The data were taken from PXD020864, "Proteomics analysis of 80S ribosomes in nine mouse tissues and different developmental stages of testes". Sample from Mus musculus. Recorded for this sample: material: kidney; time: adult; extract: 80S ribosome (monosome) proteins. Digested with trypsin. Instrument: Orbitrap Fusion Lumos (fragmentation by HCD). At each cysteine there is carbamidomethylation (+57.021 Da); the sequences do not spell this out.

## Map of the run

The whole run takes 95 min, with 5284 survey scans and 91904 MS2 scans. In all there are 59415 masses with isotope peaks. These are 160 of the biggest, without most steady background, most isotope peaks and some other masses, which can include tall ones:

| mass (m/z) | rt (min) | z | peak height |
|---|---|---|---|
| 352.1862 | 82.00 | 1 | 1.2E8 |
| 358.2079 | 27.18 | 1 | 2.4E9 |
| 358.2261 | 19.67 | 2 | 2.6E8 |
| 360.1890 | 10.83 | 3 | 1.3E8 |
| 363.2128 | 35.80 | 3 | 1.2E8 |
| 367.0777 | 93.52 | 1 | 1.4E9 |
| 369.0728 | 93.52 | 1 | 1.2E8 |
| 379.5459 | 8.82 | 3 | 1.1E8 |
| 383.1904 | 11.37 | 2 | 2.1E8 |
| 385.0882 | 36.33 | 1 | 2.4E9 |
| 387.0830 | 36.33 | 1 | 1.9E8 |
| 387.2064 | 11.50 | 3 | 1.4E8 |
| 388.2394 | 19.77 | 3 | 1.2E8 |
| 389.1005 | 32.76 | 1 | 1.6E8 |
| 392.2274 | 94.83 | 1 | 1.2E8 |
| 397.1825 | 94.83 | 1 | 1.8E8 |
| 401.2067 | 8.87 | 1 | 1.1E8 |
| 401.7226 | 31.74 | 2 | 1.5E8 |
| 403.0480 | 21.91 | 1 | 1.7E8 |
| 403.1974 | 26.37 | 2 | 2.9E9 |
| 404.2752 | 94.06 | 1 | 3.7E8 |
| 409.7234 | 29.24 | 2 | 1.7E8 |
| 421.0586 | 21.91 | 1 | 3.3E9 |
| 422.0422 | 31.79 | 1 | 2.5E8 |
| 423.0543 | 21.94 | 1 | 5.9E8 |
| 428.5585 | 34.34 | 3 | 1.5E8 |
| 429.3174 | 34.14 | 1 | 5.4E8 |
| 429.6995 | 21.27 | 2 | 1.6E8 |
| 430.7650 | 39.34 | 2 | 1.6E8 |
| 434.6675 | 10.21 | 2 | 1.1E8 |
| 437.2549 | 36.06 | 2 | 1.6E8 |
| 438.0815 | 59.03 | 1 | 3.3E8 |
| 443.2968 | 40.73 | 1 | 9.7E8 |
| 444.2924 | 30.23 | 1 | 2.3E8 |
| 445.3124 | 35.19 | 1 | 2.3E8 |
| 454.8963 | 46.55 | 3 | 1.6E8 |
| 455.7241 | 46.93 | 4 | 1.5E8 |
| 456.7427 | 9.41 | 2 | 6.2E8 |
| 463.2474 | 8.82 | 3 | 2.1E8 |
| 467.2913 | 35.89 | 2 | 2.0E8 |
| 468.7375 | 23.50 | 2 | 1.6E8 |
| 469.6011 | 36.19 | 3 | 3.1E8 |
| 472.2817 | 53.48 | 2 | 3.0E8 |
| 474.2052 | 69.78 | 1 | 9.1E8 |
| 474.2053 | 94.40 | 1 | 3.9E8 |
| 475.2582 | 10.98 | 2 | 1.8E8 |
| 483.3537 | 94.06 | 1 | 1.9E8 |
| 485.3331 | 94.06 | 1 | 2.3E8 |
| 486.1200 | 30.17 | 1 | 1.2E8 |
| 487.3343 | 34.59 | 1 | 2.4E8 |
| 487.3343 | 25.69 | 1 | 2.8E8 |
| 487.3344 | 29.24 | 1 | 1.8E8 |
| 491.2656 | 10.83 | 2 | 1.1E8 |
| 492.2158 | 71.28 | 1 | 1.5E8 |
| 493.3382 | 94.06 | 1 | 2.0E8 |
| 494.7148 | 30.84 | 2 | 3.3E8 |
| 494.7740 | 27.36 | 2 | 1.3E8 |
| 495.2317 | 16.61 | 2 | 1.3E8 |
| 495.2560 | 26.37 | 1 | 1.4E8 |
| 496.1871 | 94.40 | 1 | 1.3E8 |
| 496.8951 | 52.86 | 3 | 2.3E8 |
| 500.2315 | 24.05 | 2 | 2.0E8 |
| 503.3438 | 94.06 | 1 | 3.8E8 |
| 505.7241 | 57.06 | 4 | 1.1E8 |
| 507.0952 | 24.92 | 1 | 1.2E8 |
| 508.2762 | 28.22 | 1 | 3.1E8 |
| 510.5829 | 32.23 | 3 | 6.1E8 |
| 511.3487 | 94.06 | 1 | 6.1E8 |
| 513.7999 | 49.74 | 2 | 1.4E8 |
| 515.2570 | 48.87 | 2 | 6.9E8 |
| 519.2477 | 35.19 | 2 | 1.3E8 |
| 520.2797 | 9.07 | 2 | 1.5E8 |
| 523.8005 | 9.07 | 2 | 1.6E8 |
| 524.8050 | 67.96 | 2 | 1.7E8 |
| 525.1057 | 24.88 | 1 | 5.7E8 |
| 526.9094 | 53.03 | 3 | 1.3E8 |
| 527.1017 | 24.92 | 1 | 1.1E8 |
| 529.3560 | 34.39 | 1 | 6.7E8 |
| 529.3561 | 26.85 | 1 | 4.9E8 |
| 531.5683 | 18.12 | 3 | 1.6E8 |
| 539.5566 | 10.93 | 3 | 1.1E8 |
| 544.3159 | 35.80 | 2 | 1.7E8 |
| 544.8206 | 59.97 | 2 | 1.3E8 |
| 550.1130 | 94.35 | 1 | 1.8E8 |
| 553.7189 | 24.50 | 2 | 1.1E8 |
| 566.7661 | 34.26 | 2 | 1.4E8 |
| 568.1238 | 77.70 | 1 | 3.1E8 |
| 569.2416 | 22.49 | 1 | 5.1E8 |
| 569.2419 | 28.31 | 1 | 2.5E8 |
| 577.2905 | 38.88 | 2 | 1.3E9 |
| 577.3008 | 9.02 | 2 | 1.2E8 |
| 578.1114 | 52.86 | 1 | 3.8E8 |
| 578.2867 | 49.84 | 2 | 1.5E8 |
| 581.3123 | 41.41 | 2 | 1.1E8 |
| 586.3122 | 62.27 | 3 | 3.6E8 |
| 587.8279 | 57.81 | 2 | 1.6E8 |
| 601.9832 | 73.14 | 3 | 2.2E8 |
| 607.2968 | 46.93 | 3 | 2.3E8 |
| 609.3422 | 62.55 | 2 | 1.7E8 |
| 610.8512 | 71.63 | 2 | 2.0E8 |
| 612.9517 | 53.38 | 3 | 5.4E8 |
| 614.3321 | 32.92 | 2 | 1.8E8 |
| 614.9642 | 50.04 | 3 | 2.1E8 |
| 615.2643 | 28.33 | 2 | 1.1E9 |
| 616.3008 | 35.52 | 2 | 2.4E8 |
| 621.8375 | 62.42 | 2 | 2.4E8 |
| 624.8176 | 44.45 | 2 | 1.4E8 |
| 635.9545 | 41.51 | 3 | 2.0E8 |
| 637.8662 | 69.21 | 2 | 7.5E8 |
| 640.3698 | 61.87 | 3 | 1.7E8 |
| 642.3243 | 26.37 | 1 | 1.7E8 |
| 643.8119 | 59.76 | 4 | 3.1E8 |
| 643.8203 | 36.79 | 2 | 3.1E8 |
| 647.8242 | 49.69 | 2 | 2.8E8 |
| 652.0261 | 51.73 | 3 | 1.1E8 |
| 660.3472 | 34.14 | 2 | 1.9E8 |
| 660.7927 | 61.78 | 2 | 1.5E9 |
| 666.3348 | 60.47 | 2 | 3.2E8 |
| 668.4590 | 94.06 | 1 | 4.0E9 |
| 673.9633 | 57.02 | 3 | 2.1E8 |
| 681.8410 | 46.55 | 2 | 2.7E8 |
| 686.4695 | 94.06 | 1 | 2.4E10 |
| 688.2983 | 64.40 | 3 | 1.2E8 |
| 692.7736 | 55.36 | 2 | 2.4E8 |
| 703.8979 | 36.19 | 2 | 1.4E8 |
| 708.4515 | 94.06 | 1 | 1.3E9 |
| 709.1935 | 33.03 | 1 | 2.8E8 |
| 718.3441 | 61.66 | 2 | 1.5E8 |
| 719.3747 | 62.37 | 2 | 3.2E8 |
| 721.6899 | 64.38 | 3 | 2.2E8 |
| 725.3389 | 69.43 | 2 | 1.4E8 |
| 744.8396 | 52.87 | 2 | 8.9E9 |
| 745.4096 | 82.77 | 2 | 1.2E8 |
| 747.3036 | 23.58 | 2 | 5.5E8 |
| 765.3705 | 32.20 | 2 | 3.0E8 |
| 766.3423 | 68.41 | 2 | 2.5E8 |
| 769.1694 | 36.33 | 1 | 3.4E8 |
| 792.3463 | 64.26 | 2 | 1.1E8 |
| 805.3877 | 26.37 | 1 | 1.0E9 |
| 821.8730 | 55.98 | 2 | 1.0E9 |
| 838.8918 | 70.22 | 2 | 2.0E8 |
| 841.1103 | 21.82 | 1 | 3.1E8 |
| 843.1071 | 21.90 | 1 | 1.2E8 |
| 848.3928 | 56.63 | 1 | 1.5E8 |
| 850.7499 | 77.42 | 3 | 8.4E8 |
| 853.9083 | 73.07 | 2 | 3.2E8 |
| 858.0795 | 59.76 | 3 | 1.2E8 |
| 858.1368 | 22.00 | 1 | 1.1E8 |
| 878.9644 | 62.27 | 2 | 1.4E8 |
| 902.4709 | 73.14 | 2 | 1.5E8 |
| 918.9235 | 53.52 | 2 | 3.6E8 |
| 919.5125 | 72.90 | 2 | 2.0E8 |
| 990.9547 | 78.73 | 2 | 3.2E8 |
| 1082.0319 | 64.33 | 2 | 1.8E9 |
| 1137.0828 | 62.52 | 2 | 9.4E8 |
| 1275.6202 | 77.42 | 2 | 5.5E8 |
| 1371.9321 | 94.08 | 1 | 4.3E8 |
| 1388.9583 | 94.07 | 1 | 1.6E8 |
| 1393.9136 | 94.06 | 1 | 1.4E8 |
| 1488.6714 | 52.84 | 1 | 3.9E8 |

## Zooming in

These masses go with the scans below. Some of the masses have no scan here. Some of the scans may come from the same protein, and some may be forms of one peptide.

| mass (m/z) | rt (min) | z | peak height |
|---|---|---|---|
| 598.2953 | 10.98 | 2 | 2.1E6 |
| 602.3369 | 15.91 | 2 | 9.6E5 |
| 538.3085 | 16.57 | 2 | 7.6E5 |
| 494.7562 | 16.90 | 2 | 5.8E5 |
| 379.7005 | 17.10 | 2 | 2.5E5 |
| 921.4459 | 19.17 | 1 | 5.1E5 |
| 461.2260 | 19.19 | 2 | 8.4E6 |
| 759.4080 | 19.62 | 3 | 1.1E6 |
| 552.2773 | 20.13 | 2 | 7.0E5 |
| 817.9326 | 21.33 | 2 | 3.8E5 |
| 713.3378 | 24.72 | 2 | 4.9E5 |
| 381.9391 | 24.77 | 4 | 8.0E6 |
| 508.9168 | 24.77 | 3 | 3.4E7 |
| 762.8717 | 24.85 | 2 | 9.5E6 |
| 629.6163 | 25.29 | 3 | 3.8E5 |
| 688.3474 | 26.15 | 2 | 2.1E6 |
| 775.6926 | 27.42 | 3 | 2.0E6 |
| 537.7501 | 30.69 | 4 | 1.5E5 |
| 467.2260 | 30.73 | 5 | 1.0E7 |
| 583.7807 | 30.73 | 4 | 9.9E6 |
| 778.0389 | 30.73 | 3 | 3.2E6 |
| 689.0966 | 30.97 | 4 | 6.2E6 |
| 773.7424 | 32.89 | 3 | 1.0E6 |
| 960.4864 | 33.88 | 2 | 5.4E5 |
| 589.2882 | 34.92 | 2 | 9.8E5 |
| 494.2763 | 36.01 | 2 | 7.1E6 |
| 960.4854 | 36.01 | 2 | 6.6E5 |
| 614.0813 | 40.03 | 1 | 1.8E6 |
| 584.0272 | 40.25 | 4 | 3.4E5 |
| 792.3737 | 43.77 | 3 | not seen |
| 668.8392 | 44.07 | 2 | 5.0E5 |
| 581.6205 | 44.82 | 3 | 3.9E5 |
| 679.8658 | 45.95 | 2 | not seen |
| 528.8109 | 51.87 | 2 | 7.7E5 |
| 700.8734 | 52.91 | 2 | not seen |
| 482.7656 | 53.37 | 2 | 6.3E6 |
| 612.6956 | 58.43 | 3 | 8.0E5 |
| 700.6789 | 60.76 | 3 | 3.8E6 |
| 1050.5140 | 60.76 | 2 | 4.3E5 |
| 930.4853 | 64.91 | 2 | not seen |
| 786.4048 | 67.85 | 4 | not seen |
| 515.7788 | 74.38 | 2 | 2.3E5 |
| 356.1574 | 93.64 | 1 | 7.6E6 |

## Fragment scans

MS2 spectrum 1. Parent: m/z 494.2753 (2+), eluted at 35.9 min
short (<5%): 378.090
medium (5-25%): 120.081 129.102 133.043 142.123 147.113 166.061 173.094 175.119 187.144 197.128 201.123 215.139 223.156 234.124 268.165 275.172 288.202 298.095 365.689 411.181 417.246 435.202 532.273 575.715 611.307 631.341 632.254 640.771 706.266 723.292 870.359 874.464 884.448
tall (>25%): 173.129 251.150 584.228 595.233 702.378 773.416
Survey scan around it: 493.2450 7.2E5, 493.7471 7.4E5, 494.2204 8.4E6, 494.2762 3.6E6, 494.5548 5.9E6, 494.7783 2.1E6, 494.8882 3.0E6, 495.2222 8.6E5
Leading candidate: LTAAVDELR
Estimated probability: 99%
Other contenders: nothing close
Annotation: y1 at 175.119, y2 at 288.202, y3 at 417.246, y4 at 532.273, y5 at 631.341, y6 at 702.378, y7 at 773.416, y8 at 874.464, b2 at 215.139, b2-18 at 197.128, b3-18 at 268.165, a2 at 187.144
Likely co-fragmented peptide: SLLHCFQCCGAK (3+), giving y1 at 147.113, b2 at 201.123, y3 at 275.172, y4 at 435.202, y5 at 595.233, y6 at 723.292, y7 at 870.359

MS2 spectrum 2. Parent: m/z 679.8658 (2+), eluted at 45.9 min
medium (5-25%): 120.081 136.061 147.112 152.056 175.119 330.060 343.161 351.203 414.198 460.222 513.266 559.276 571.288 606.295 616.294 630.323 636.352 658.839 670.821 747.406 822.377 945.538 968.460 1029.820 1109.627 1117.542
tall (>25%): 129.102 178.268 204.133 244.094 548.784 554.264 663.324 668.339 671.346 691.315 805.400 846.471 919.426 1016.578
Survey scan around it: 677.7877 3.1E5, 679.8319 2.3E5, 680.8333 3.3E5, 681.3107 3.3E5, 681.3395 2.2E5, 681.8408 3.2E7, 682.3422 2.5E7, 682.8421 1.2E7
Leading candidate: N(deam)QVAVVTGGGTGIGK
Estimated probability: 75%
Other contenders: NQ(deam)VAVVTGGGTGIGK (confidence 25%)
Positional isomers that this scan does not fully resolve.
Annotation (best match): y1 at 147.112, y2 at 204.133, y9 at 747.406, y10 at 846.471, y11 at 945.538, y12 at 1016.578, b2 at 244.094, b3 at 343.161, b4 at 414.198, b5 at 513.266, y1-18 at 129.102, b11-17 at 968.460, p-17^2 at 671.346

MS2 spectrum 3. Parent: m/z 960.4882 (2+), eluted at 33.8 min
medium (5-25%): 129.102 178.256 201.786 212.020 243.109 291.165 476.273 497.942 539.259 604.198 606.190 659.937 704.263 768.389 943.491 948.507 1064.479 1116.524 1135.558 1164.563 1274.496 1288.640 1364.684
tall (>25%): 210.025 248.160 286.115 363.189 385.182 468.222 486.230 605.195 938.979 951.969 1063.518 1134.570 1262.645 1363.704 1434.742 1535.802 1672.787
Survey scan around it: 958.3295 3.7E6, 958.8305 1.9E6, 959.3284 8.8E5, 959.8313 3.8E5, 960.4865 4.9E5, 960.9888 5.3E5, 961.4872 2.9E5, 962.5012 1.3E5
Leading candidate: (carb)-NQVTATKADGSTQVIDTK
Estimated probability: 90%
Other contenders: nothing close
Annotation: y2 at 248.160, y3 at 363.189, y4 at 476.273, y9 at 948.507, y10 at 1063.518, y11 at 1134.570, y12 at 1262.645, y13 at 1363.704, y14 at 1434.742, y15 at 1535.802, y15^2 at 768.389, b2 at 286.115, b3 at 385.182, b4 at 486.230, b11 at 1116.524, b16 at 1672.787, y1-18 at 129.102, b4-18 at 468.222, b5-18 at 539.259, p-17^2 at 951.969

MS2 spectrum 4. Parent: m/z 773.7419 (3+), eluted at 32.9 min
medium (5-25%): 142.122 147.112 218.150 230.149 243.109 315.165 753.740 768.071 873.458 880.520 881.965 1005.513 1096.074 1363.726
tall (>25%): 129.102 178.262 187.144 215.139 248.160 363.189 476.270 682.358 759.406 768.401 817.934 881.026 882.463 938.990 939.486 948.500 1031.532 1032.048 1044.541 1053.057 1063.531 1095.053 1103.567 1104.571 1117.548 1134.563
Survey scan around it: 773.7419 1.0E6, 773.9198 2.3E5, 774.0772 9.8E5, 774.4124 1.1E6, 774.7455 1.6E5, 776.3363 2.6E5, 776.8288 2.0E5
Compared with scan 3, the neutral mass is about 399.24 Da heavier. The peaks in common include that scan's y2, y3, y4, y9, y10, y11, y13 and y15^2.
Leading candidate: ITGK(carb)NQVTATKADGSTQVIDTK
Estimated probability: 90%
Other contenders: nothing close
Annotation: y1 at 147.112, y2 at 248.160, y3 at 363.189, y4 at 476.270, y9 at 948.500, y10 at 1063.531, y11 at 1134.563, y13 at 1363.726, y13^2 at 682.358, y15^2 at 768.401, y16^2 at 817.934, y17^2 at 881.965, y18^2 at 938.990, y20^2 at 1053.057, y21^2 at 1103.567, b2 at 215.139, y1-18 at 129.102, y2-18 at 230.149, y8-18 at 873.458, y11-17 at 1117.548, y15-18^2 at 759.406, y20-17^2 at 1044.541, y21-17^2 at 1095.053, b9-17 at 939.486, a2 at 187.144, p-17^3 at 768.071, internal-NQ at 243.109, internal-KAD at 315.165, y17^2 13C at 882.463

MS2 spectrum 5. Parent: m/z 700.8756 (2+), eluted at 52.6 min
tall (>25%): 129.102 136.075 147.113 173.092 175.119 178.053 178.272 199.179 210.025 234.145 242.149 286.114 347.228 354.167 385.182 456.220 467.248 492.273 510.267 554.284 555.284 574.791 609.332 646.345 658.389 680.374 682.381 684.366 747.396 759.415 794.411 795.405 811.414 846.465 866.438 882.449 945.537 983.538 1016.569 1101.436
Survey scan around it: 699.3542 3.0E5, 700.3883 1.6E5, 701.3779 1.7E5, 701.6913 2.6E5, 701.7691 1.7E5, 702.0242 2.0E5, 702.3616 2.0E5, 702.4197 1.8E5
Leading candidate: (carb)-NQVAVVTGGGTGIGK
Estimated probability: 90%
Other contenders: nothing close
Annotation: y1 at 147.113, y8 at 646.345, y9 at 747.396, y10 at 846.465, y11 at 945.537, y12 at 1016.569, b2 at 286.114, b3 at 385.182, b4 at 456.220, b5 at 555.284, y1-18 at 129.102, b8-18 at 794.411, b8-17 at 795.405

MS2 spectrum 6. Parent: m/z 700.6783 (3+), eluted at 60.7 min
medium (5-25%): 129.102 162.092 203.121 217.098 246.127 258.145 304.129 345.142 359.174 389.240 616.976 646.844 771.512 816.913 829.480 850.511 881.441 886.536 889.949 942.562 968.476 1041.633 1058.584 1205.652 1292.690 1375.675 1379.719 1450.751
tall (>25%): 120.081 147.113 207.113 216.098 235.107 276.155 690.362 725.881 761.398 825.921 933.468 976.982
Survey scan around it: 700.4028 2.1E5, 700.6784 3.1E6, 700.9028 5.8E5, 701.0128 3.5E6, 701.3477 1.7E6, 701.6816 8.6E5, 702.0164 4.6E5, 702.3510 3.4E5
Leading candidate: FSSQEAASSFGDDRLLIEK
Estimated probability: 99%
Other contenders: nothing close
Annotation: y1 at 147.113, y2 at 276.155, y3 at 389.240, y6 at 771.512, y7 at 886.536, y9 at 1058.584, y10 at 1205.652, y11 at 1292.690, y11^2 at 646.844, y12 at 1379.719, y12^2 at 690.362, y13 at 1450.751, y13^2 at 725.881, y14^2 at 761.398, y15^2 at 825.921, y16^2 at 889.949, y17^2 at 933.468, y18^2 at 976.982, b2 at 235.107, y1-18 at 129.102, y2-18 at 258.145, y15-18^2 at 816.913, y16-17^2 at 881.441, b2-18 at 217.098, b3-18 at 304.129, a2 at 207.113, internal-SQ at 216.098, internal-SQE at 345.142, immonium F at 120.081
Likely co-fragmented peptide: VMQVLNADAIVVK (2+), giving b3 at 359.174, y8 at 829.480, y9 at 942.562, y10 at 1041.633

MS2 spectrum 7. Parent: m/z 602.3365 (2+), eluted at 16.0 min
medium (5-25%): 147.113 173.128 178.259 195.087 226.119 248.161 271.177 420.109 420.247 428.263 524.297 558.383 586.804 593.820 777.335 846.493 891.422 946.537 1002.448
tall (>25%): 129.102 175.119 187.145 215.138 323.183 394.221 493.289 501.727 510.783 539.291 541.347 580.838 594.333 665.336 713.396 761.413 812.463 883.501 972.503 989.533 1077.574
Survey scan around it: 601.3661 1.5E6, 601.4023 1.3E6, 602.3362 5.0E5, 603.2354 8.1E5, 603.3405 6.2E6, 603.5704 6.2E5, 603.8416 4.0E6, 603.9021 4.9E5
Compared with scan 4, this peptide measures about 1115.55 Da lighter. Shared peaks include scan 4's b2, y1 and y2.
Leading candidate: ITGK(carb)NQVTATK
Estimated probability: 85%
Other contenders: (carb)-ITGKNQVTATK (confidence 5%)
Positional isomers that this scan does not fully resolve.
Annotation (best match): y1 at 147.113, y2 at 248.161, y4 at 420.247, y7 at 761.413, y9 at 989.533, b2 at 215.138, y1-18 at 129.102, y9-17 at 972.503, b5-18 at 539.291, a2 at 187.145, p-17^2 at 593.820

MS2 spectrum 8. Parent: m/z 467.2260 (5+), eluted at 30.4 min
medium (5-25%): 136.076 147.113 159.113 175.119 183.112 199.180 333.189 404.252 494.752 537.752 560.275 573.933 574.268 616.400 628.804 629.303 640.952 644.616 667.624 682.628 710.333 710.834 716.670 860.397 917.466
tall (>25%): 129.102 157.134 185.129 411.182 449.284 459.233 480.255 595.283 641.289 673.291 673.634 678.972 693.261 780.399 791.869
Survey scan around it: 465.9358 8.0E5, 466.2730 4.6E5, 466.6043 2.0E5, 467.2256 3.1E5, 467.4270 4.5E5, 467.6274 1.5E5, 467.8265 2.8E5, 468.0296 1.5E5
Leading candidate: ALLNNSHYYHMAHGKDFASR
Estimated probability: 99%
Other contenders: nothing close
Annotation: y1 at 175.119, y3 at 333.189, y4 at 480.255, y5 at 595.283, y7 at 780.399, y8 at 917.466, y8^2 at 459.233, y9^2 at 494.752, y10^2 at 560.275, y11^2 at 628.804, y12^2 at 710.333, y13^2 at 791.869, y14^2 at 860.397, y14^3 at 573.933, y16^3 at 640.952, y17^3 at 678.972, y18^3 at 716.670, b2 at 185.129, a2 at 157.134, immonium Y at 136.076, y14^3 13C at 574.268, y11^2 13C at 629.303, y16^3 13C at 641.289, y12^2 13C at 710.834

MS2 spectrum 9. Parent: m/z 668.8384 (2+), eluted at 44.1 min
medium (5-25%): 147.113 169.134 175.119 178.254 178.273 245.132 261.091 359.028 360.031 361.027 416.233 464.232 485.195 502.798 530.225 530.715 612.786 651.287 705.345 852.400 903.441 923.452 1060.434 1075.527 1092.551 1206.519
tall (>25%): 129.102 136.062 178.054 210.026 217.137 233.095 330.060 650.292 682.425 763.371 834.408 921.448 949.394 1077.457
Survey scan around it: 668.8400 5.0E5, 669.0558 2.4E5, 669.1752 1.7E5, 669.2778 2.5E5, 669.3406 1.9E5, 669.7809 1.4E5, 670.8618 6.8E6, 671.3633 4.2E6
Leading candidate: LMK(carb)SAIGEGMTR
Estimated probability: 90%
Other contenders: nothing close
Annotation: y1 at 175.119, y4 at 464.232, y6 at 650.292, y7 at 763.371, y8 at 834.408, y9 at 921.448, y10 at 1092.551, b2 at 245.132, b3 at 416.233, y9-18 at 903.441, y10-17 at 1075.527, a2 at 217.137

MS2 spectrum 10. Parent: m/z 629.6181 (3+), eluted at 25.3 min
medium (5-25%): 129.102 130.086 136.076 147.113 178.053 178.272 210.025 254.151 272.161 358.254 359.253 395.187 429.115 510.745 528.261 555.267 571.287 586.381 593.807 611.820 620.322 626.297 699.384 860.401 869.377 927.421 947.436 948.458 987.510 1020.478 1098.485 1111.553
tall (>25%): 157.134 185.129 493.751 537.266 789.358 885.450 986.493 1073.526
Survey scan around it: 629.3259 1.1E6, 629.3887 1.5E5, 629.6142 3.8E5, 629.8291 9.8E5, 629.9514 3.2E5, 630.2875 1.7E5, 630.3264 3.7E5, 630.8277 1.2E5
Leading candidate: YRPYDSSASAYAENHR
Estimated probability: 90%
Other contenders: nothing close
Annotation: y4 at 555.267, y5 at 626.297, y6 at 789.358, y6^2 at 395.187, y7 at 860.401, y8 at 947.436, b7 at 869.377, b10 at 1098.485, immonium Y at 136.076

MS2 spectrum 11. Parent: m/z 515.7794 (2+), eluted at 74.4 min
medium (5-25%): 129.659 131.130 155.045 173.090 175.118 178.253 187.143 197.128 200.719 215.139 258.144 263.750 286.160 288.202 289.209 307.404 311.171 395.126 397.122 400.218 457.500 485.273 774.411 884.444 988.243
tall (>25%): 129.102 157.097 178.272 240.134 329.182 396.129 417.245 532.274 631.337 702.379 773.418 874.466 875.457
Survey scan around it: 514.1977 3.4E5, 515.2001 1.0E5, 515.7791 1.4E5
Compared with scan 1, the neutral mass is about 43.01 Da heavier. Shared peaks include that scan's y1, y2, y3, y4, y5, y6, y7 and y8. Shifted by that mass: that scan's b2 to 258.144.
Leading candidate: (carb)-LTAAVDELR
Estimated probability: 90%
Other contenders: nothing close
Annotation: y1 at 175.118, y2 at 288.202, y3 at 417.245, y4 at 532.274, y5 at 631.337, y6 at 702.379, y7 at 773.418, y8 at 874.466, b1 at 157.097, b2 at 258.144, b3 at 329.182, b4 at 400.218, b2-18 at 240.134, b3-18 at 311.171, a1 at 129.102, internal-TA at 173.090

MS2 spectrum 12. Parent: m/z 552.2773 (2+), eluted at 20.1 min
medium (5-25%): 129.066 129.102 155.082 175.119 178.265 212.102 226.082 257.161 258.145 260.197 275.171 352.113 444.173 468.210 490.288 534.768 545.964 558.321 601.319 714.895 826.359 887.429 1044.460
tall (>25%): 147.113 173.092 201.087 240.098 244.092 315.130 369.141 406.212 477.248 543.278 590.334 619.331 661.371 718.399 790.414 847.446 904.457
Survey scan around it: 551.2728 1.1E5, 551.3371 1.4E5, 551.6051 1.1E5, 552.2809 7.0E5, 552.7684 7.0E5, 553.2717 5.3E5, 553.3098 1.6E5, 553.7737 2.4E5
Leading candidate: none found

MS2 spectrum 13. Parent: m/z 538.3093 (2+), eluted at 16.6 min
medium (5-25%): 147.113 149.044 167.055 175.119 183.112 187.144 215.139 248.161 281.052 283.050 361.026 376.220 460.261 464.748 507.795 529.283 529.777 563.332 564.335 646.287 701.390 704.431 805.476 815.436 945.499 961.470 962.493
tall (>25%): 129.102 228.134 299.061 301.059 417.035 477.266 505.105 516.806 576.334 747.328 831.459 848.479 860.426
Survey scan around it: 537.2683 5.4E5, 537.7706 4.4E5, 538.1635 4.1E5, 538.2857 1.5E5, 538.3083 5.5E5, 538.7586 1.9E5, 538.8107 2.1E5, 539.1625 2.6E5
Leading candidate: LNTK(carb)VTGATK
Estimated probability: 70%
Other contenders: (carb)-LNTKVTGATK (confidence 15%)
Positional isomers that this scan does not fully resolve.
Annotation (best match): y1 at 147.113, y2 at 248.161, y4 at 376.220, y5 at 477.266, y6 at 576.334, y8 at 848.479, b2 at 228.134, y1-18 at 129.102, y8-17 at 831.459, y9-17 at 945.499

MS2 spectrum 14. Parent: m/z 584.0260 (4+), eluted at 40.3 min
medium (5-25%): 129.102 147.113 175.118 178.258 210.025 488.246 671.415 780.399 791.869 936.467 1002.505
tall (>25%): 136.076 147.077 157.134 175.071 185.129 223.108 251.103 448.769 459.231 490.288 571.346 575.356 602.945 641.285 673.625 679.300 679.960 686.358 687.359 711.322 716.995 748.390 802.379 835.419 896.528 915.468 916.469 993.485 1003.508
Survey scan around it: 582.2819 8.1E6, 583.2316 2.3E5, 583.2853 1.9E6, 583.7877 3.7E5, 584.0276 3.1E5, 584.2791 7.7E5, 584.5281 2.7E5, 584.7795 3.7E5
Leading candidate: ALLN(deam)NSHYYHMAHGKDFASR
Estimated probability: 45%
Other contenders: ALLNN(deam)SHYYHMAHGKDFASR (confidence 40%)
Positional isomers that this scan does not fully resolve.
Annotation (best match): y1 at 175.118, y7 at 780.399, y8^2 at 459.231, y13^2 at 791.869, y15^3 at 602.945, y17^3 at 679.300, y18^3 at 716.995, b2 at 185.129, a2 at 157.134, immonium Y at 136.076

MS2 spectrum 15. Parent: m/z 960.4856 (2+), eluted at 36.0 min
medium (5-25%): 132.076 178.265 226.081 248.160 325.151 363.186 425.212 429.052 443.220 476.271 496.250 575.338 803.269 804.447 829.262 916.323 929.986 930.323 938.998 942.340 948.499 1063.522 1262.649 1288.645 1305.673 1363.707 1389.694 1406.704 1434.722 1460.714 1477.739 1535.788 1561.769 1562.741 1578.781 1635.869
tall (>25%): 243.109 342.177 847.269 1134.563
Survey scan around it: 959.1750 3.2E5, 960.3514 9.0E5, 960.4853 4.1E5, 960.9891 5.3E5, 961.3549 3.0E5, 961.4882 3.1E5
Same precursor as scan 3, but 2 min later. A modification may sit on another residue here, which would move the fragments between the two sites. Shared peaks include scan 3's y2, y3, y4, y9, y10 and y11.
Leading candidate: NQVTATK(carb)ADGSTQVIDTK
Estimated probability: 90%
Other contenders: nothing close
Annotation: y2 at 248.160, y3 at 363.186, y4 at 476.271, y5 at 575.338, y7 at 804.447, y9 at 948.499, y10 at 1063.522, y11 at 1134.563, y12 at 1305.673, y13 at 1406.704, y14 at 1477.739, y15 at 1578.781, b2 at 243.109, b3 at 342.177, b4 at 443.220, y12-17 at 1288.645, y13-17 at 1389.694, y14-17 at 1460.714, y15-17 at 1561.769, b2-17 at 226.081, b3-17 at 325.151, b4-18 at 425.212, b5-18 at 496.250

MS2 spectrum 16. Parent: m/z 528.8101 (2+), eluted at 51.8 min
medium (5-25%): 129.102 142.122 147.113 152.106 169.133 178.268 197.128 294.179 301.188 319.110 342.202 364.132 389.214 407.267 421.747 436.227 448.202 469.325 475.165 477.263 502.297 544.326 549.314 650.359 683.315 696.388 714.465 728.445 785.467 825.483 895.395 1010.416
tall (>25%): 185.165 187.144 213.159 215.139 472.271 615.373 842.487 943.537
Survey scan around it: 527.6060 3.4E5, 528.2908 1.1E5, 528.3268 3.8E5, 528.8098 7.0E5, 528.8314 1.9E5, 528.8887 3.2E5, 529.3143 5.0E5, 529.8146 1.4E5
Leading candidate: LTGGIAHLFK
Estimated probability: 90%
Other contenders: nothing close
Annotation: y1 at 147.113, y2 at 294.179, y3 at 407.267, y4 at 544.326, y6 at 728.445, y7 at 785.467, y8 at 842.487, y8^2 at 421.747, y9 at 943.537, y9^2 at 472.271, b2 at 215.139, b7 at 650.359, y1-18 at 129.102, b2-18 at 197.128, a2 at 187.144

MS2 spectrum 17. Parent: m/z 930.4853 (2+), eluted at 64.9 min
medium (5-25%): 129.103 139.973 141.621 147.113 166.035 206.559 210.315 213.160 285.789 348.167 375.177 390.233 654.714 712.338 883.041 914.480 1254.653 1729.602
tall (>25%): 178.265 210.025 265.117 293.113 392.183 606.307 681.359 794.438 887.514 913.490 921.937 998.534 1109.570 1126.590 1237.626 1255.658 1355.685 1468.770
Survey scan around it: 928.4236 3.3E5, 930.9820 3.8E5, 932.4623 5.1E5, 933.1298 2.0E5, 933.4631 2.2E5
Leading candidate: EYVLTQQGFIYQGSVK
Estimated probability: 90%
Other contenders: nothing close
Annotation: y1 at 147.113, y4 at 390.233, y6 at 681.359, y7 at 794.438, y9 at 998.534, y10 at 1126.590, y11 at 1254.653, y12 at 1355.685, y13 at 1468.770, b2 at 293.113, b3 at 392.183, b5 at 606.307, y1-18 at 129.103, y10-17 at 1109.570, y11-17 at 1237.626, a2 at 265.117, internal-VL at 213.160

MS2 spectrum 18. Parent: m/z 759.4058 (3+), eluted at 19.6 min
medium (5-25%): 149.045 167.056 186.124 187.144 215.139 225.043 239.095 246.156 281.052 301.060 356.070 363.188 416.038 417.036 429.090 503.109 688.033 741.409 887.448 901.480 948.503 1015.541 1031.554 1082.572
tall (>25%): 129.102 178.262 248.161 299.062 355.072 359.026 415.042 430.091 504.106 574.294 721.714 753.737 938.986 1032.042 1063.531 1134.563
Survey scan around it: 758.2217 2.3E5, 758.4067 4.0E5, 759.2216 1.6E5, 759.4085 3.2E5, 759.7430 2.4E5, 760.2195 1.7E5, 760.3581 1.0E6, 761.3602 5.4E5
Relative to scan 4, this peptide measures about 43.01 Da lighter. The peaks in common include that scan's b2, y2, y3, y9, y10, y11 and y18^2. Moved by the same mass, divided by the ion's charge: scan 4's y20^2 to 1031.554.
Leading candidate: ITGKNQVTATKADGSTQVIDTK
Estimated probability: 90%
Other contenders: nothing close
Annotation: y2 at 248.161, y3 at 363.188, y9 at 948.503, y10 at 1063.531, y11 at 1134.563, y18^2 at 938.986, y20^2 at 1031.554, y20^3 at 688.033, y21^3 at 721.714, b2 at 215.139, y1-18 at 129.102, a2 at 187.144, p-17^3 at 753.737

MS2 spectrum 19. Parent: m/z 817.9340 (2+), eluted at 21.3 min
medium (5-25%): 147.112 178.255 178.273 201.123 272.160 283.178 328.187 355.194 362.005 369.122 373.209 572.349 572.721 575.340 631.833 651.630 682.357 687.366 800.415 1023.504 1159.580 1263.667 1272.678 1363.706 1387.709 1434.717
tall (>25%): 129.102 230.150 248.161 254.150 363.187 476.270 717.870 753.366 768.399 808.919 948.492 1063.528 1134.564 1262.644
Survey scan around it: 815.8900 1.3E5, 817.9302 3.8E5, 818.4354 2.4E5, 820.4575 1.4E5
Against scan 18, the neutral mass is about 641.34 Da lighter. The peaks in common include that scan's y2, y3, y9, y10 and y11.
Leading candidate: VTATKADGSTQVIDTK
Estimated probability: 99%
Other contenders: nothing close
Annotation: y1 at 147.112, y2 at 248.161, y3 at 363.187, y4 at 476.270, y5 at 575.340, y9 at 948.492, y10 at 1063.528, y11 at 1134.564, y12^2 at 631.833, y13 at 1363.706, y13^2 at 682.357, y14^2 at 717.870, y15^2 at 768.399, b2 at 201.123, b3 at 272.160, b4 at 373.209, b7 at 687.366, b13 at 1272.678, b14 at 1387.709, y1-18 at 129.102, y2-18 at 230.150, b3-18 at 254.150, b4-18 at 355.194, p-18^2 at 808.919, internal-VID at 328.187

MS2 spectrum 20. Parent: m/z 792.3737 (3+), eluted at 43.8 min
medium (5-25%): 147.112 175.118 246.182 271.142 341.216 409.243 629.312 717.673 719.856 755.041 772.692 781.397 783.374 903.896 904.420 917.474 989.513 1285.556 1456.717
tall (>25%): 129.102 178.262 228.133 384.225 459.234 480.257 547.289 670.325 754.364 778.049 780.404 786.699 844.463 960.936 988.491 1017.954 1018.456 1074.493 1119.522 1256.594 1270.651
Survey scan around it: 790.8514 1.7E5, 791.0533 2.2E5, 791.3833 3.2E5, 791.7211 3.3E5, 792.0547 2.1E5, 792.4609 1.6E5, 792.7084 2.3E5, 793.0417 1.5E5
Compared with scan 8, this peptide measures about 43.01 Da heavier. Recurring here: that scan's y1, y4, y7, y8 and y8^2. Shifted by that mass: scan 8's b2 to 228.133.
Leading candidate: (carb)-ALLNNSHYYHMAHGKDFASR
Estimated probability: 85%
Other contenders: nothing close
Annotation: y1 at 175.118, y4 at 480.257, y7 at 780.404, y8 at 917.474, y8^2 at 459.234, y9 at 988.491, y15^2 at 903.896, y16^2 at 960.936, y17^2 at 1017.954, y18^2 at 1074.493, y19^3 at 754.364, b2 at 228.133, b3 at 341.216, b9 at 1119.522, b10 at 1256.594, p-17^3 at 786.699, y17^2 13C at 1018.456

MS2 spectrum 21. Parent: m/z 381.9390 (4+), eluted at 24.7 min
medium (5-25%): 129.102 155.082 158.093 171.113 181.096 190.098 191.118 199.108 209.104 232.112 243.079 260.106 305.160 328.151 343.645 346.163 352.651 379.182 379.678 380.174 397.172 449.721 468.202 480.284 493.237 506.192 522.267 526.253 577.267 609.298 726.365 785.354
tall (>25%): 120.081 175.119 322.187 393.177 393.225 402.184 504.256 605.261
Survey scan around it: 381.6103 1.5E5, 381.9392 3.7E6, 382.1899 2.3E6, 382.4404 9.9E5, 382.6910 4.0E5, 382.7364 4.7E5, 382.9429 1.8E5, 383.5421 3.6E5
Leading candidate: VCHAHPTLSEAFR
Estimated probability: 99%
Other contenders: nothing close
Annotation: y1 at 175.119, y2 at 322.187, y3 at 393.225, y4 at 522.267, y5 at 609.298, b2 at 260.106, b4 at 468.202, b5 at 605.261, b7^2 at 402.184, y1-17 at 158.093, y2-17 at 305.160, y4-18 at 504.256, b7-18 at 785.354, b7-18^2 at 393.177, b8-18^2 at 449.721, b9-18^2 at 493.237, a2 at 232.112, a5 at 577.267, internal-PT-28 at 171.113, internal-PT-18 at 181.096, internal-PT at 199.108, internal-HA at 209.104, internal-HAH at 346.163, internal-CHAH at 506.192, immonium F at 120.081

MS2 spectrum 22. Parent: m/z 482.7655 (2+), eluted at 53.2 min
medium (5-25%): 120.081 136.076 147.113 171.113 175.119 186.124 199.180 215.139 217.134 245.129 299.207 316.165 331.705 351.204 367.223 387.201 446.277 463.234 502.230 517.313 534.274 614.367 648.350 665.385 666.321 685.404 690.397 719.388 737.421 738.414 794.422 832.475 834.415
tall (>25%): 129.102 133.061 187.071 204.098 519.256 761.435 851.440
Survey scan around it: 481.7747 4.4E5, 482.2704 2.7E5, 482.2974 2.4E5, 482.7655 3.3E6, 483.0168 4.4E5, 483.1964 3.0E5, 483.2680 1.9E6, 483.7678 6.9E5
Leading candidate: IGKFPFAAN
Estimated probability: 99%
Other contenders: nothing close
Annotation: y1 at 133.061, y2 at 204.098, y5 at 519.256, y6 at 666.321, y7 at 794.422, y8 at 851.440, b2 at 171.113, b3 at 299.207, b4 at 446.277, b6 at 690.397, b7 at 761.435, b8 at 832.475, y2-17 at 187.071, y5-17 at 502.230, y8-17 at 834.415, internal-GK at 186.124, internal-FP-28 at 217.134, internal-FP at 245.129, internal-PFA at 316.165, internal-PFAA at 387.201, internal-FPFA at 463.234, immonium F at 120.081

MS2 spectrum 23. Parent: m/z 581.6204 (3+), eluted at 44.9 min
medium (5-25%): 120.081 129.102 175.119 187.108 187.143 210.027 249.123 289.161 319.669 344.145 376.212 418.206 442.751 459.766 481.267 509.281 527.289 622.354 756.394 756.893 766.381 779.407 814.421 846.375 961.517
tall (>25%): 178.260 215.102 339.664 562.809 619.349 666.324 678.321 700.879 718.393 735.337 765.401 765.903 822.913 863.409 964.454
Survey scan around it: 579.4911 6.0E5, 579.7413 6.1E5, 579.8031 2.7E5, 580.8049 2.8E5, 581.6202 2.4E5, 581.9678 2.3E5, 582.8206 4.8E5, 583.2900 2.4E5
Leading candidate: FEKNFITQGPYENR
Estimated probability: 99%
Other contenders: nothing close
Annotation: y1 at 175.119, y2 at 289.161, y3 at 418.206, y5 at 678.321, y5^2 at 339.664, y6 at 735.337, y7 at 863.409, y8 at 964.454, b5 at 666.324, b6 at 779.407, y7-17 at 846.375, a2 at 249.123, immonium F at 120.081

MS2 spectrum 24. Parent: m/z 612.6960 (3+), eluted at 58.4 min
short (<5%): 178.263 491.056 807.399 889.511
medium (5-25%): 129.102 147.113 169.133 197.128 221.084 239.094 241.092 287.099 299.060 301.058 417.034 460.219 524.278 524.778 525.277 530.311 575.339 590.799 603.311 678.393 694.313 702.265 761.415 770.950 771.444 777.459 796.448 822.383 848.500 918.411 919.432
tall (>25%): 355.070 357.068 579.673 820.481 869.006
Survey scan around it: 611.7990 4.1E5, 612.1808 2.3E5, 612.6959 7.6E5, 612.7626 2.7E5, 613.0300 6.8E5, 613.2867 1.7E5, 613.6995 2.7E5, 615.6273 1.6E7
Leading candidate: VPVIRPDVAKWELSVK
Estimated probability: 99%
Other contenders: nothing close
Annotation: y1 at 147.113, y5 at 575.339, y6 at 761.415, y7 at 889.511, y9^2 at 530.311, y13^2 at 770.950, y14^2 at 820.481, y15^2 at 869.006, y15^3 at 579.673, b2 at 197.128, b7 at 777.459, y1-18 at 129.102, a2 at 169.133, internal-PVIRPD at 678.393

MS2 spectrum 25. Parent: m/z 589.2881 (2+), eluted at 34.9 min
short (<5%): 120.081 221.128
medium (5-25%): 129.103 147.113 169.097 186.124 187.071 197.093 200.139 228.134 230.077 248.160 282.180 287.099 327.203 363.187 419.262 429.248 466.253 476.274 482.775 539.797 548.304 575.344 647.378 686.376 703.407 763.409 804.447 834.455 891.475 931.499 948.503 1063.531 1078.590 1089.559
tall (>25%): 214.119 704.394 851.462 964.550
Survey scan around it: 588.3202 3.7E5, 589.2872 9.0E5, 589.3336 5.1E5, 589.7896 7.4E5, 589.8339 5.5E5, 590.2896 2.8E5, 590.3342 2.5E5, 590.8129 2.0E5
Compared with scan 15, the neutral mass is about 742.39 Da lighter. The peaks in common include that scan's y2, y3, y4, y5, y7, y9 and y10.
Leading candidate: (carb)-ADGSTQVIDTK
Estimated probability: 85%
Other contenders: nothing close
Annotation: y1 at 147.113, y2 at 248.160, y3 at 363.187, y4 at 476.274, y5 at 575.344, y6 at 703.407, y7 at 804.447, y8 at 891.475, y9 at 948.503, y10 at 1063.531, b2 at 230.077, b3 at 287.099, y1-18 at 129.103, y6-17 at 686.376

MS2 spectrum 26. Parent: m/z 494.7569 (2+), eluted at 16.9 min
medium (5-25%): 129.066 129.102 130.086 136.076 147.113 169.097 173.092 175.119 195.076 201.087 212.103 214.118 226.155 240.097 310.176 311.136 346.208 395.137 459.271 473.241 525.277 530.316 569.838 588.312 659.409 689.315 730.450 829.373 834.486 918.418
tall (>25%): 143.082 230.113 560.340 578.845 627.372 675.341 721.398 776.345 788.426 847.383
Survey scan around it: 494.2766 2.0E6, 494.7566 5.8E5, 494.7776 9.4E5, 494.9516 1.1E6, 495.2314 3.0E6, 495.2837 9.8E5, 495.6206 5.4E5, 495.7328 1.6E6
Leading candidate: AELSEGQVR
Estimated probability: 90%
Other contenders: nothing close
Annotation: y1 at 175.119, y4 at 459.271, y5 at 588.312, y6 at 675.341, y7 at 788.426, b2 at 201.087, a2 at 173.092
Likely co-fragmented peptide: AAASTDYYK (2+), giving b2 at 143.082, y1 at 147.113, b3 at 214.118, y2 at 310.176, y3 at 473.241, y5 at 689.315, y6 at 776.345, y7 at 847.383, y8 at 918.418

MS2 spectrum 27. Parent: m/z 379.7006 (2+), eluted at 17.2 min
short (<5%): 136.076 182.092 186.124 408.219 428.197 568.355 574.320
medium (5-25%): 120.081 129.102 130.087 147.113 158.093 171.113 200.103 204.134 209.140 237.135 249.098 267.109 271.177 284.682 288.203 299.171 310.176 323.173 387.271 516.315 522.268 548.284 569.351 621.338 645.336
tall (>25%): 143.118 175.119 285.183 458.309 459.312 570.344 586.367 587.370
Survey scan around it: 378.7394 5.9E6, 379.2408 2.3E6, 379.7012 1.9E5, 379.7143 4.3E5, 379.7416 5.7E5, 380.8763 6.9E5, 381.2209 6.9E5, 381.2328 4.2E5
Leading candidate: HVNGFGK
Estimated probability: 85%
Other contenders: nothing close
Annotation: y1 at 147.113, y2 at 204.134, y5 at 522.268, y6 at 621.338, b2 at 237.135, y1-18 at 129.102, y1-17 at 130.087, y2-18 at 186.124, a2 at 209.140, immonium F at 120.081

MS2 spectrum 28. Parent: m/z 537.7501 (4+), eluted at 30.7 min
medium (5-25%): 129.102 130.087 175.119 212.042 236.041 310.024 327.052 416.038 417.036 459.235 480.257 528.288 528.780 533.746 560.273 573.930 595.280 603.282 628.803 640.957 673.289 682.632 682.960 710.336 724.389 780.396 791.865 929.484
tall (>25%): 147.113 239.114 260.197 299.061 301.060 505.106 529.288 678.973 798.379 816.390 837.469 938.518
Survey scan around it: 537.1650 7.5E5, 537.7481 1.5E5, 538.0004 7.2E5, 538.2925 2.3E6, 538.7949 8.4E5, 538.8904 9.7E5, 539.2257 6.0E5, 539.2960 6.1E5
Relative to scan 8, this peptide measures about 184.12 Da lighter. The peaks in common include that scan's y8^2, y10^2, y11^2, y12^2, y13^2, y14^3, y16^3 and y17^3.
Leading candidate: LNNSHYYHMAHGKDFASR
Estimated probability: 99%
Other contenders: nothing close
Annotation: y1 at 175.119, y4 at 480.257, y5 at 595.280, y7 at 780.396, y8^2 at 459.235, y10^2 at 560.273, y11^2 at 628.803, y12^2 at 710.336, y13^2 at 791.865, y14^3 at 573.930, y16^3 at 640.957, y17^3 at 678.973

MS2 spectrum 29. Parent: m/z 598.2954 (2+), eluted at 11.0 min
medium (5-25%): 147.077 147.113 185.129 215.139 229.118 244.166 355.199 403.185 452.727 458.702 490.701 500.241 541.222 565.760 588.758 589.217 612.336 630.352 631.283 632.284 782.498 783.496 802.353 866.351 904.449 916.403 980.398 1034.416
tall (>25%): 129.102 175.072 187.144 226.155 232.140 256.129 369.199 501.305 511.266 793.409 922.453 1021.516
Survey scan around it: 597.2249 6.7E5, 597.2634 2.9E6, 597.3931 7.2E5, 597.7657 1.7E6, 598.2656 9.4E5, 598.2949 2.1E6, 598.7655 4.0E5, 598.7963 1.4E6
Leading candidate: SSVEYEPKEK
Estimated probability: 99%
Other contenders: nothing close
Annotation: y1 at 147.113, y4 at 501.305, y5 at 630.352, y6 at 793.409, y7 at 922.453, y8 at 1021.516, y8^2 at 511.266, b2 at 175.072, b4 at 403.185, y1-18 at 129.102, y5-18 at 612.336, y7-18 at 904.449, y7-18^2 at 452.727, b3-18 at 256.129, a2 at 147.077, internal-PK at 226.155, internal-VE at 229.118, internal-EPK at 355.199

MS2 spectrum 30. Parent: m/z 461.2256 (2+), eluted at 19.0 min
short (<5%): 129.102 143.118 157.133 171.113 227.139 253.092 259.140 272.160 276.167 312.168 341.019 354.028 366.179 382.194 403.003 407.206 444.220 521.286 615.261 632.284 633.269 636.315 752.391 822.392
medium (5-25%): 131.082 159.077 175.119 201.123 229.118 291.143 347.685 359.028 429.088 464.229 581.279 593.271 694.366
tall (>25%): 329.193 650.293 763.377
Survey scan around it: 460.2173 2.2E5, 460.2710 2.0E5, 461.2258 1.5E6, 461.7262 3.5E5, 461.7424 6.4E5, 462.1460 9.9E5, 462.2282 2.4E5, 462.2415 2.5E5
Relative to scan 9, this peptide measures about 415.23 Da lighter. Recurring here: that scan's y1, y4, y6 and y7.
Leading candidate: SAIGEGMTR
Estimated probability: 99%
Other contenders: nothing close
Annotation: y1 at 175.119, y2 at 276.167, y3 at 407.206, y4 at 464.229, y5 at 593.271, y6 at 650.293, y7 at 763.377, y7^2 at 382.194, b2 at 159.077, b3 at 272.160, y2-17 at 259.140, y6-18 at 632.284, y6-17 at 633.269, a2 at 131.082, internal-IG-28 at 143.118, internal-IG at 171.113
Likely co-fragmented peptide: DIIHDPGR (2+), giving b2 at 229.118, y3 at 329.193, y4 at 444.220, y5 at 581.279, y6 at 694.366

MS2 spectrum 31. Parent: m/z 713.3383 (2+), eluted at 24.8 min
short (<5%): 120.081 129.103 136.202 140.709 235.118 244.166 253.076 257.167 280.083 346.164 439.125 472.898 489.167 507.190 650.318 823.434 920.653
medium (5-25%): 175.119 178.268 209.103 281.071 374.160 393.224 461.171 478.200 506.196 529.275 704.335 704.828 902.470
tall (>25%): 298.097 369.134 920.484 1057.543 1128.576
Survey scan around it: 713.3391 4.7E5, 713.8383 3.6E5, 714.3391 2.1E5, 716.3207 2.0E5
Relative to scan 21, the neutral mass is about 99.06 Da lighter. Recurring here: that scan's y1 and y3. Shifted by that mass: that scan's b4 to 369.134 (b3 here), b5 to 506.196 (b4 here).
Leading candidate: CHAHPTLSEAFR
Estimated probability: 99%
Other contenders: nothing close
Annotation: y1 at 175.119, y3 at 393.224, y7 at 823.434, y8 at 920.484, y9 at 1057.543, y9^2 at 529.275, y10 at 1128.576, b2 at 298.097, b3 at 369.134, b4 at 506.196, y8-18 at 902.470, b2-18 at 280.083, a4 at 478.200, p-18^2 at 704.335, p-17^2 at 704.828, internal-HA at 209.103, internal-HP at 235.118, internal-HAH at 346.164, immonium F at 120.081

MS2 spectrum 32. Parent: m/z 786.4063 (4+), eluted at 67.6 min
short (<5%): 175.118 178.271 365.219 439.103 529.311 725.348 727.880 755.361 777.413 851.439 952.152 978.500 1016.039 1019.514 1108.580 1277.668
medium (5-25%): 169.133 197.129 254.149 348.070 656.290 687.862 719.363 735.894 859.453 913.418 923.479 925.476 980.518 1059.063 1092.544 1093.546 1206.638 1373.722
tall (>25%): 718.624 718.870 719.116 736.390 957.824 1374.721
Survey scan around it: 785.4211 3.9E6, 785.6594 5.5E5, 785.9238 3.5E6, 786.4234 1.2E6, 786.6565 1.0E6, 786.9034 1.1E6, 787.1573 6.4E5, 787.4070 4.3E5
Leading candidate: ASLPPSSSAEVSAIQCNIRKEEEVSNLVK
Estimated probability: 60%
Other contenders: nothing close
Annotation: y14^2 at 859.453, y15^2 at 923.479, y18^2 at 1059.063, y19^2 at 1108.580, y25^3 at 925.476, y26^3 at 957.824, y26^4 at 718.624, b3-18 at 254.149, y26^4 13C at 718.870, y26^4 13C2 at 719.116, y26^4 13C3 at 719.363
Likely co-fragmented peptide: VPPAINQFTQALDR (2+), giving y1 at 175.118, b2 at 197.129, b4 at 365.219, y8 at 978.500, y9 at 1092.544, y12 at 1373.722

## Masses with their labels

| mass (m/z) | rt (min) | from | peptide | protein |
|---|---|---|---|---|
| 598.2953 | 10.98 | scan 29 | SSVEYEPKEK | Pcca |
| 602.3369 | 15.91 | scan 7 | ITGK(carb)NQVTATK (site uncertain) | Dld |
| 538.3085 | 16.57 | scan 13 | LNTK(carb)VTGATK (site uncertain) | Dld |
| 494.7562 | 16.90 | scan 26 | AELSEGQVR | Tpm1 |
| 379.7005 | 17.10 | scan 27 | HVNGFGK | Dld |
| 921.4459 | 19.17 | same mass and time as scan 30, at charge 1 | SAIGEGMTR | Atp6v1b2 (or a close relative) |
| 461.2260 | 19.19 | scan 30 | SAIGEGMTR | Atp6v1b2 (or a close relative) |
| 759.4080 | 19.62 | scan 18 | ITGKNQVTATKADGSTQVIDTK | Dld |
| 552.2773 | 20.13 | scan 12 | not assigned | - |
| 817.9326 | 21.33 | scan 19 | VTATKADGSTQVIDTK | Dld |
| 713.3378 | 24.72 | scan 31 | CHAHPTLSEAFR | Dld |
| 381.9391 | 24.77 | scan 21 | VCHAHPTLSEAFR | Dld |
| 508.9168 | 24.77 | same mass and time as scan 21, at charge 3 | VCHAHPTLSEAFR | Dld |
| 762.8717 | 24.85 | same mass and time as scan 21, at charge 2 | VCHAHPTLSEAFR | Dld |
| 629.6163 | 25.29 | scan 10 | YRPYDSSASAYAENHR | Sec16a |
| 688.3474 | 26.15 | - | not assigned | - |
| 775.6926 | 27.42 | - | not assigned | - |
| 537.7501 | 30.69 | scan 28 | LNNSHYYHMAHGKDFASR | Dld |
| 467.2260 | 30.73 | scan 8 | ALLNNSHYYHMAHGKDFASR | Dld |
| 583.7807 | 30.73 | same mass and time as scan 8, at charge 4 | ALLNNSHYYHMAHGKDFASR | Dld |
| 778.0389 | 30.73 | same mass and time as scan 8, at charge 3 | ALLNNSHYYHMAHGKDFASR | Dld |
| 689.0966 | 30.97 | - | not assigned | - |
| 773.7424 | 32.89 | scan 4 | ITGK(carb)NQVTATKADGSTQVIDTK | Dld |
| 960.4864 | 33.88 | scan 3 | (carb)-NQVTATKADGSTQVIDTK | Dld |
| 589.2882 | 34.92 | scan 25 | (carb)-ADGSTQVIDTK | Dld |
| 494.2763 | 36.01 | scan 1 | LTAAVDELR | Pecr |
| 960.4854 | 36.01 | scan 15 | NQVTATK(carb)ADGSTQVIDTK | Dld |
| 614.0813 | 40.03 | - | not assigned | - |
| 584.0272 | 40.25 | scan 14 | ALLN(deam)NSHYYHMAHGKDFASR (site uncertain) | Dld |
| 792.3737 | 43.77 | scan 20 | (carb)-ALLNNSHYYHMAHGKDFASR | Dld |
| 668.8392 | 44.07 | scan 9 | LMK(carb)SAIGEGMTR | Atp6v1b2 (or a close relative) |
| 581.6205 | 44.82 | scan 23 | FEKNFITQGPYENR | Atp6v1b2 (or a close relative) |
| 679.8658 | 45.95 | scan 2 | N(deam)QVAVVTGGGTGIGK (site uncertain) | Pecr |
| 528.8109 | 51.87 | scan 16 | LTGGIAHLFK | Dld |
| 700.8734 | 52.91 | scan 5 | (carb)-NQVAVVTGGGTGIGK | Pecr |
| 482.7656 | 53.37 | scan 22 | IGKFPFAAN | Dld |
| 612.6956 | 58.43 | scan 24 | VPVIRPDVAKWELSVK | Pcca |
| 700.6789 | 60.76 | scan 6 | FSSQEAASSFGDDRLLIEK | Pcca |
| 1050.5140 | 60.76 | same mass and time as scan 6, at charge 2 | FSSQEAASSFGDDRLLIEK | Pcca |
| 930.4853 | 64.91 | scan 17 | EYVLTQQGFIYQGSVK | Tgm2 |
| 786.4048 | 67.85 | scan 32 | ASLPPSSSAEVSAIQCNIRKEEEVSNLVK (uncertain) | Pecr, if the peptide is right |
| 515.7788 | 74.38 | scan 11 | (carb)-LTAAVDELR | Pecr |
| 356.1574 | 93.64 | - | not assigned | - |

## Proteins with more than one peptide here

- Scans 1, 2, 5 and 11: 2 peptides of Peroxisomal trans-2-enoyl-CoA reductase (Pecr, Q99MZ7). These scans cover residues 18-32 and 55-63 of its 303 residues. Scan 32 may belong here too.
- Scans 3, 4, 7, 8, 13, 14, 15, 16, 18, 19, 20, 21, 22, 25, 27, 28 and 31: 13 peptides of Dihydrolipoyl dehydrogenase, mitochondrial (Dld, O08749). These scans cover residues 90-109, 134-143, 149-177, 274-283, 418-426 and 483-495 of its 509 residues.
- Scans 6, 24 and 29: 3 peptides of Propionyl-CoA carboxylase alpha chain, mitochondrial (Pcca, Q91ZA3). These scans cover residues 48-57, 240-258 and 545-560 of its 724 residues.
- Scans 9, 23 and 30: 3 peptides of V-type proton ATPase subunit B, brain isoform (Atp6v1b2, P62814). These scans cover residues 401-412 and 458-471 of its 511 residues. Each could also come from a close relative.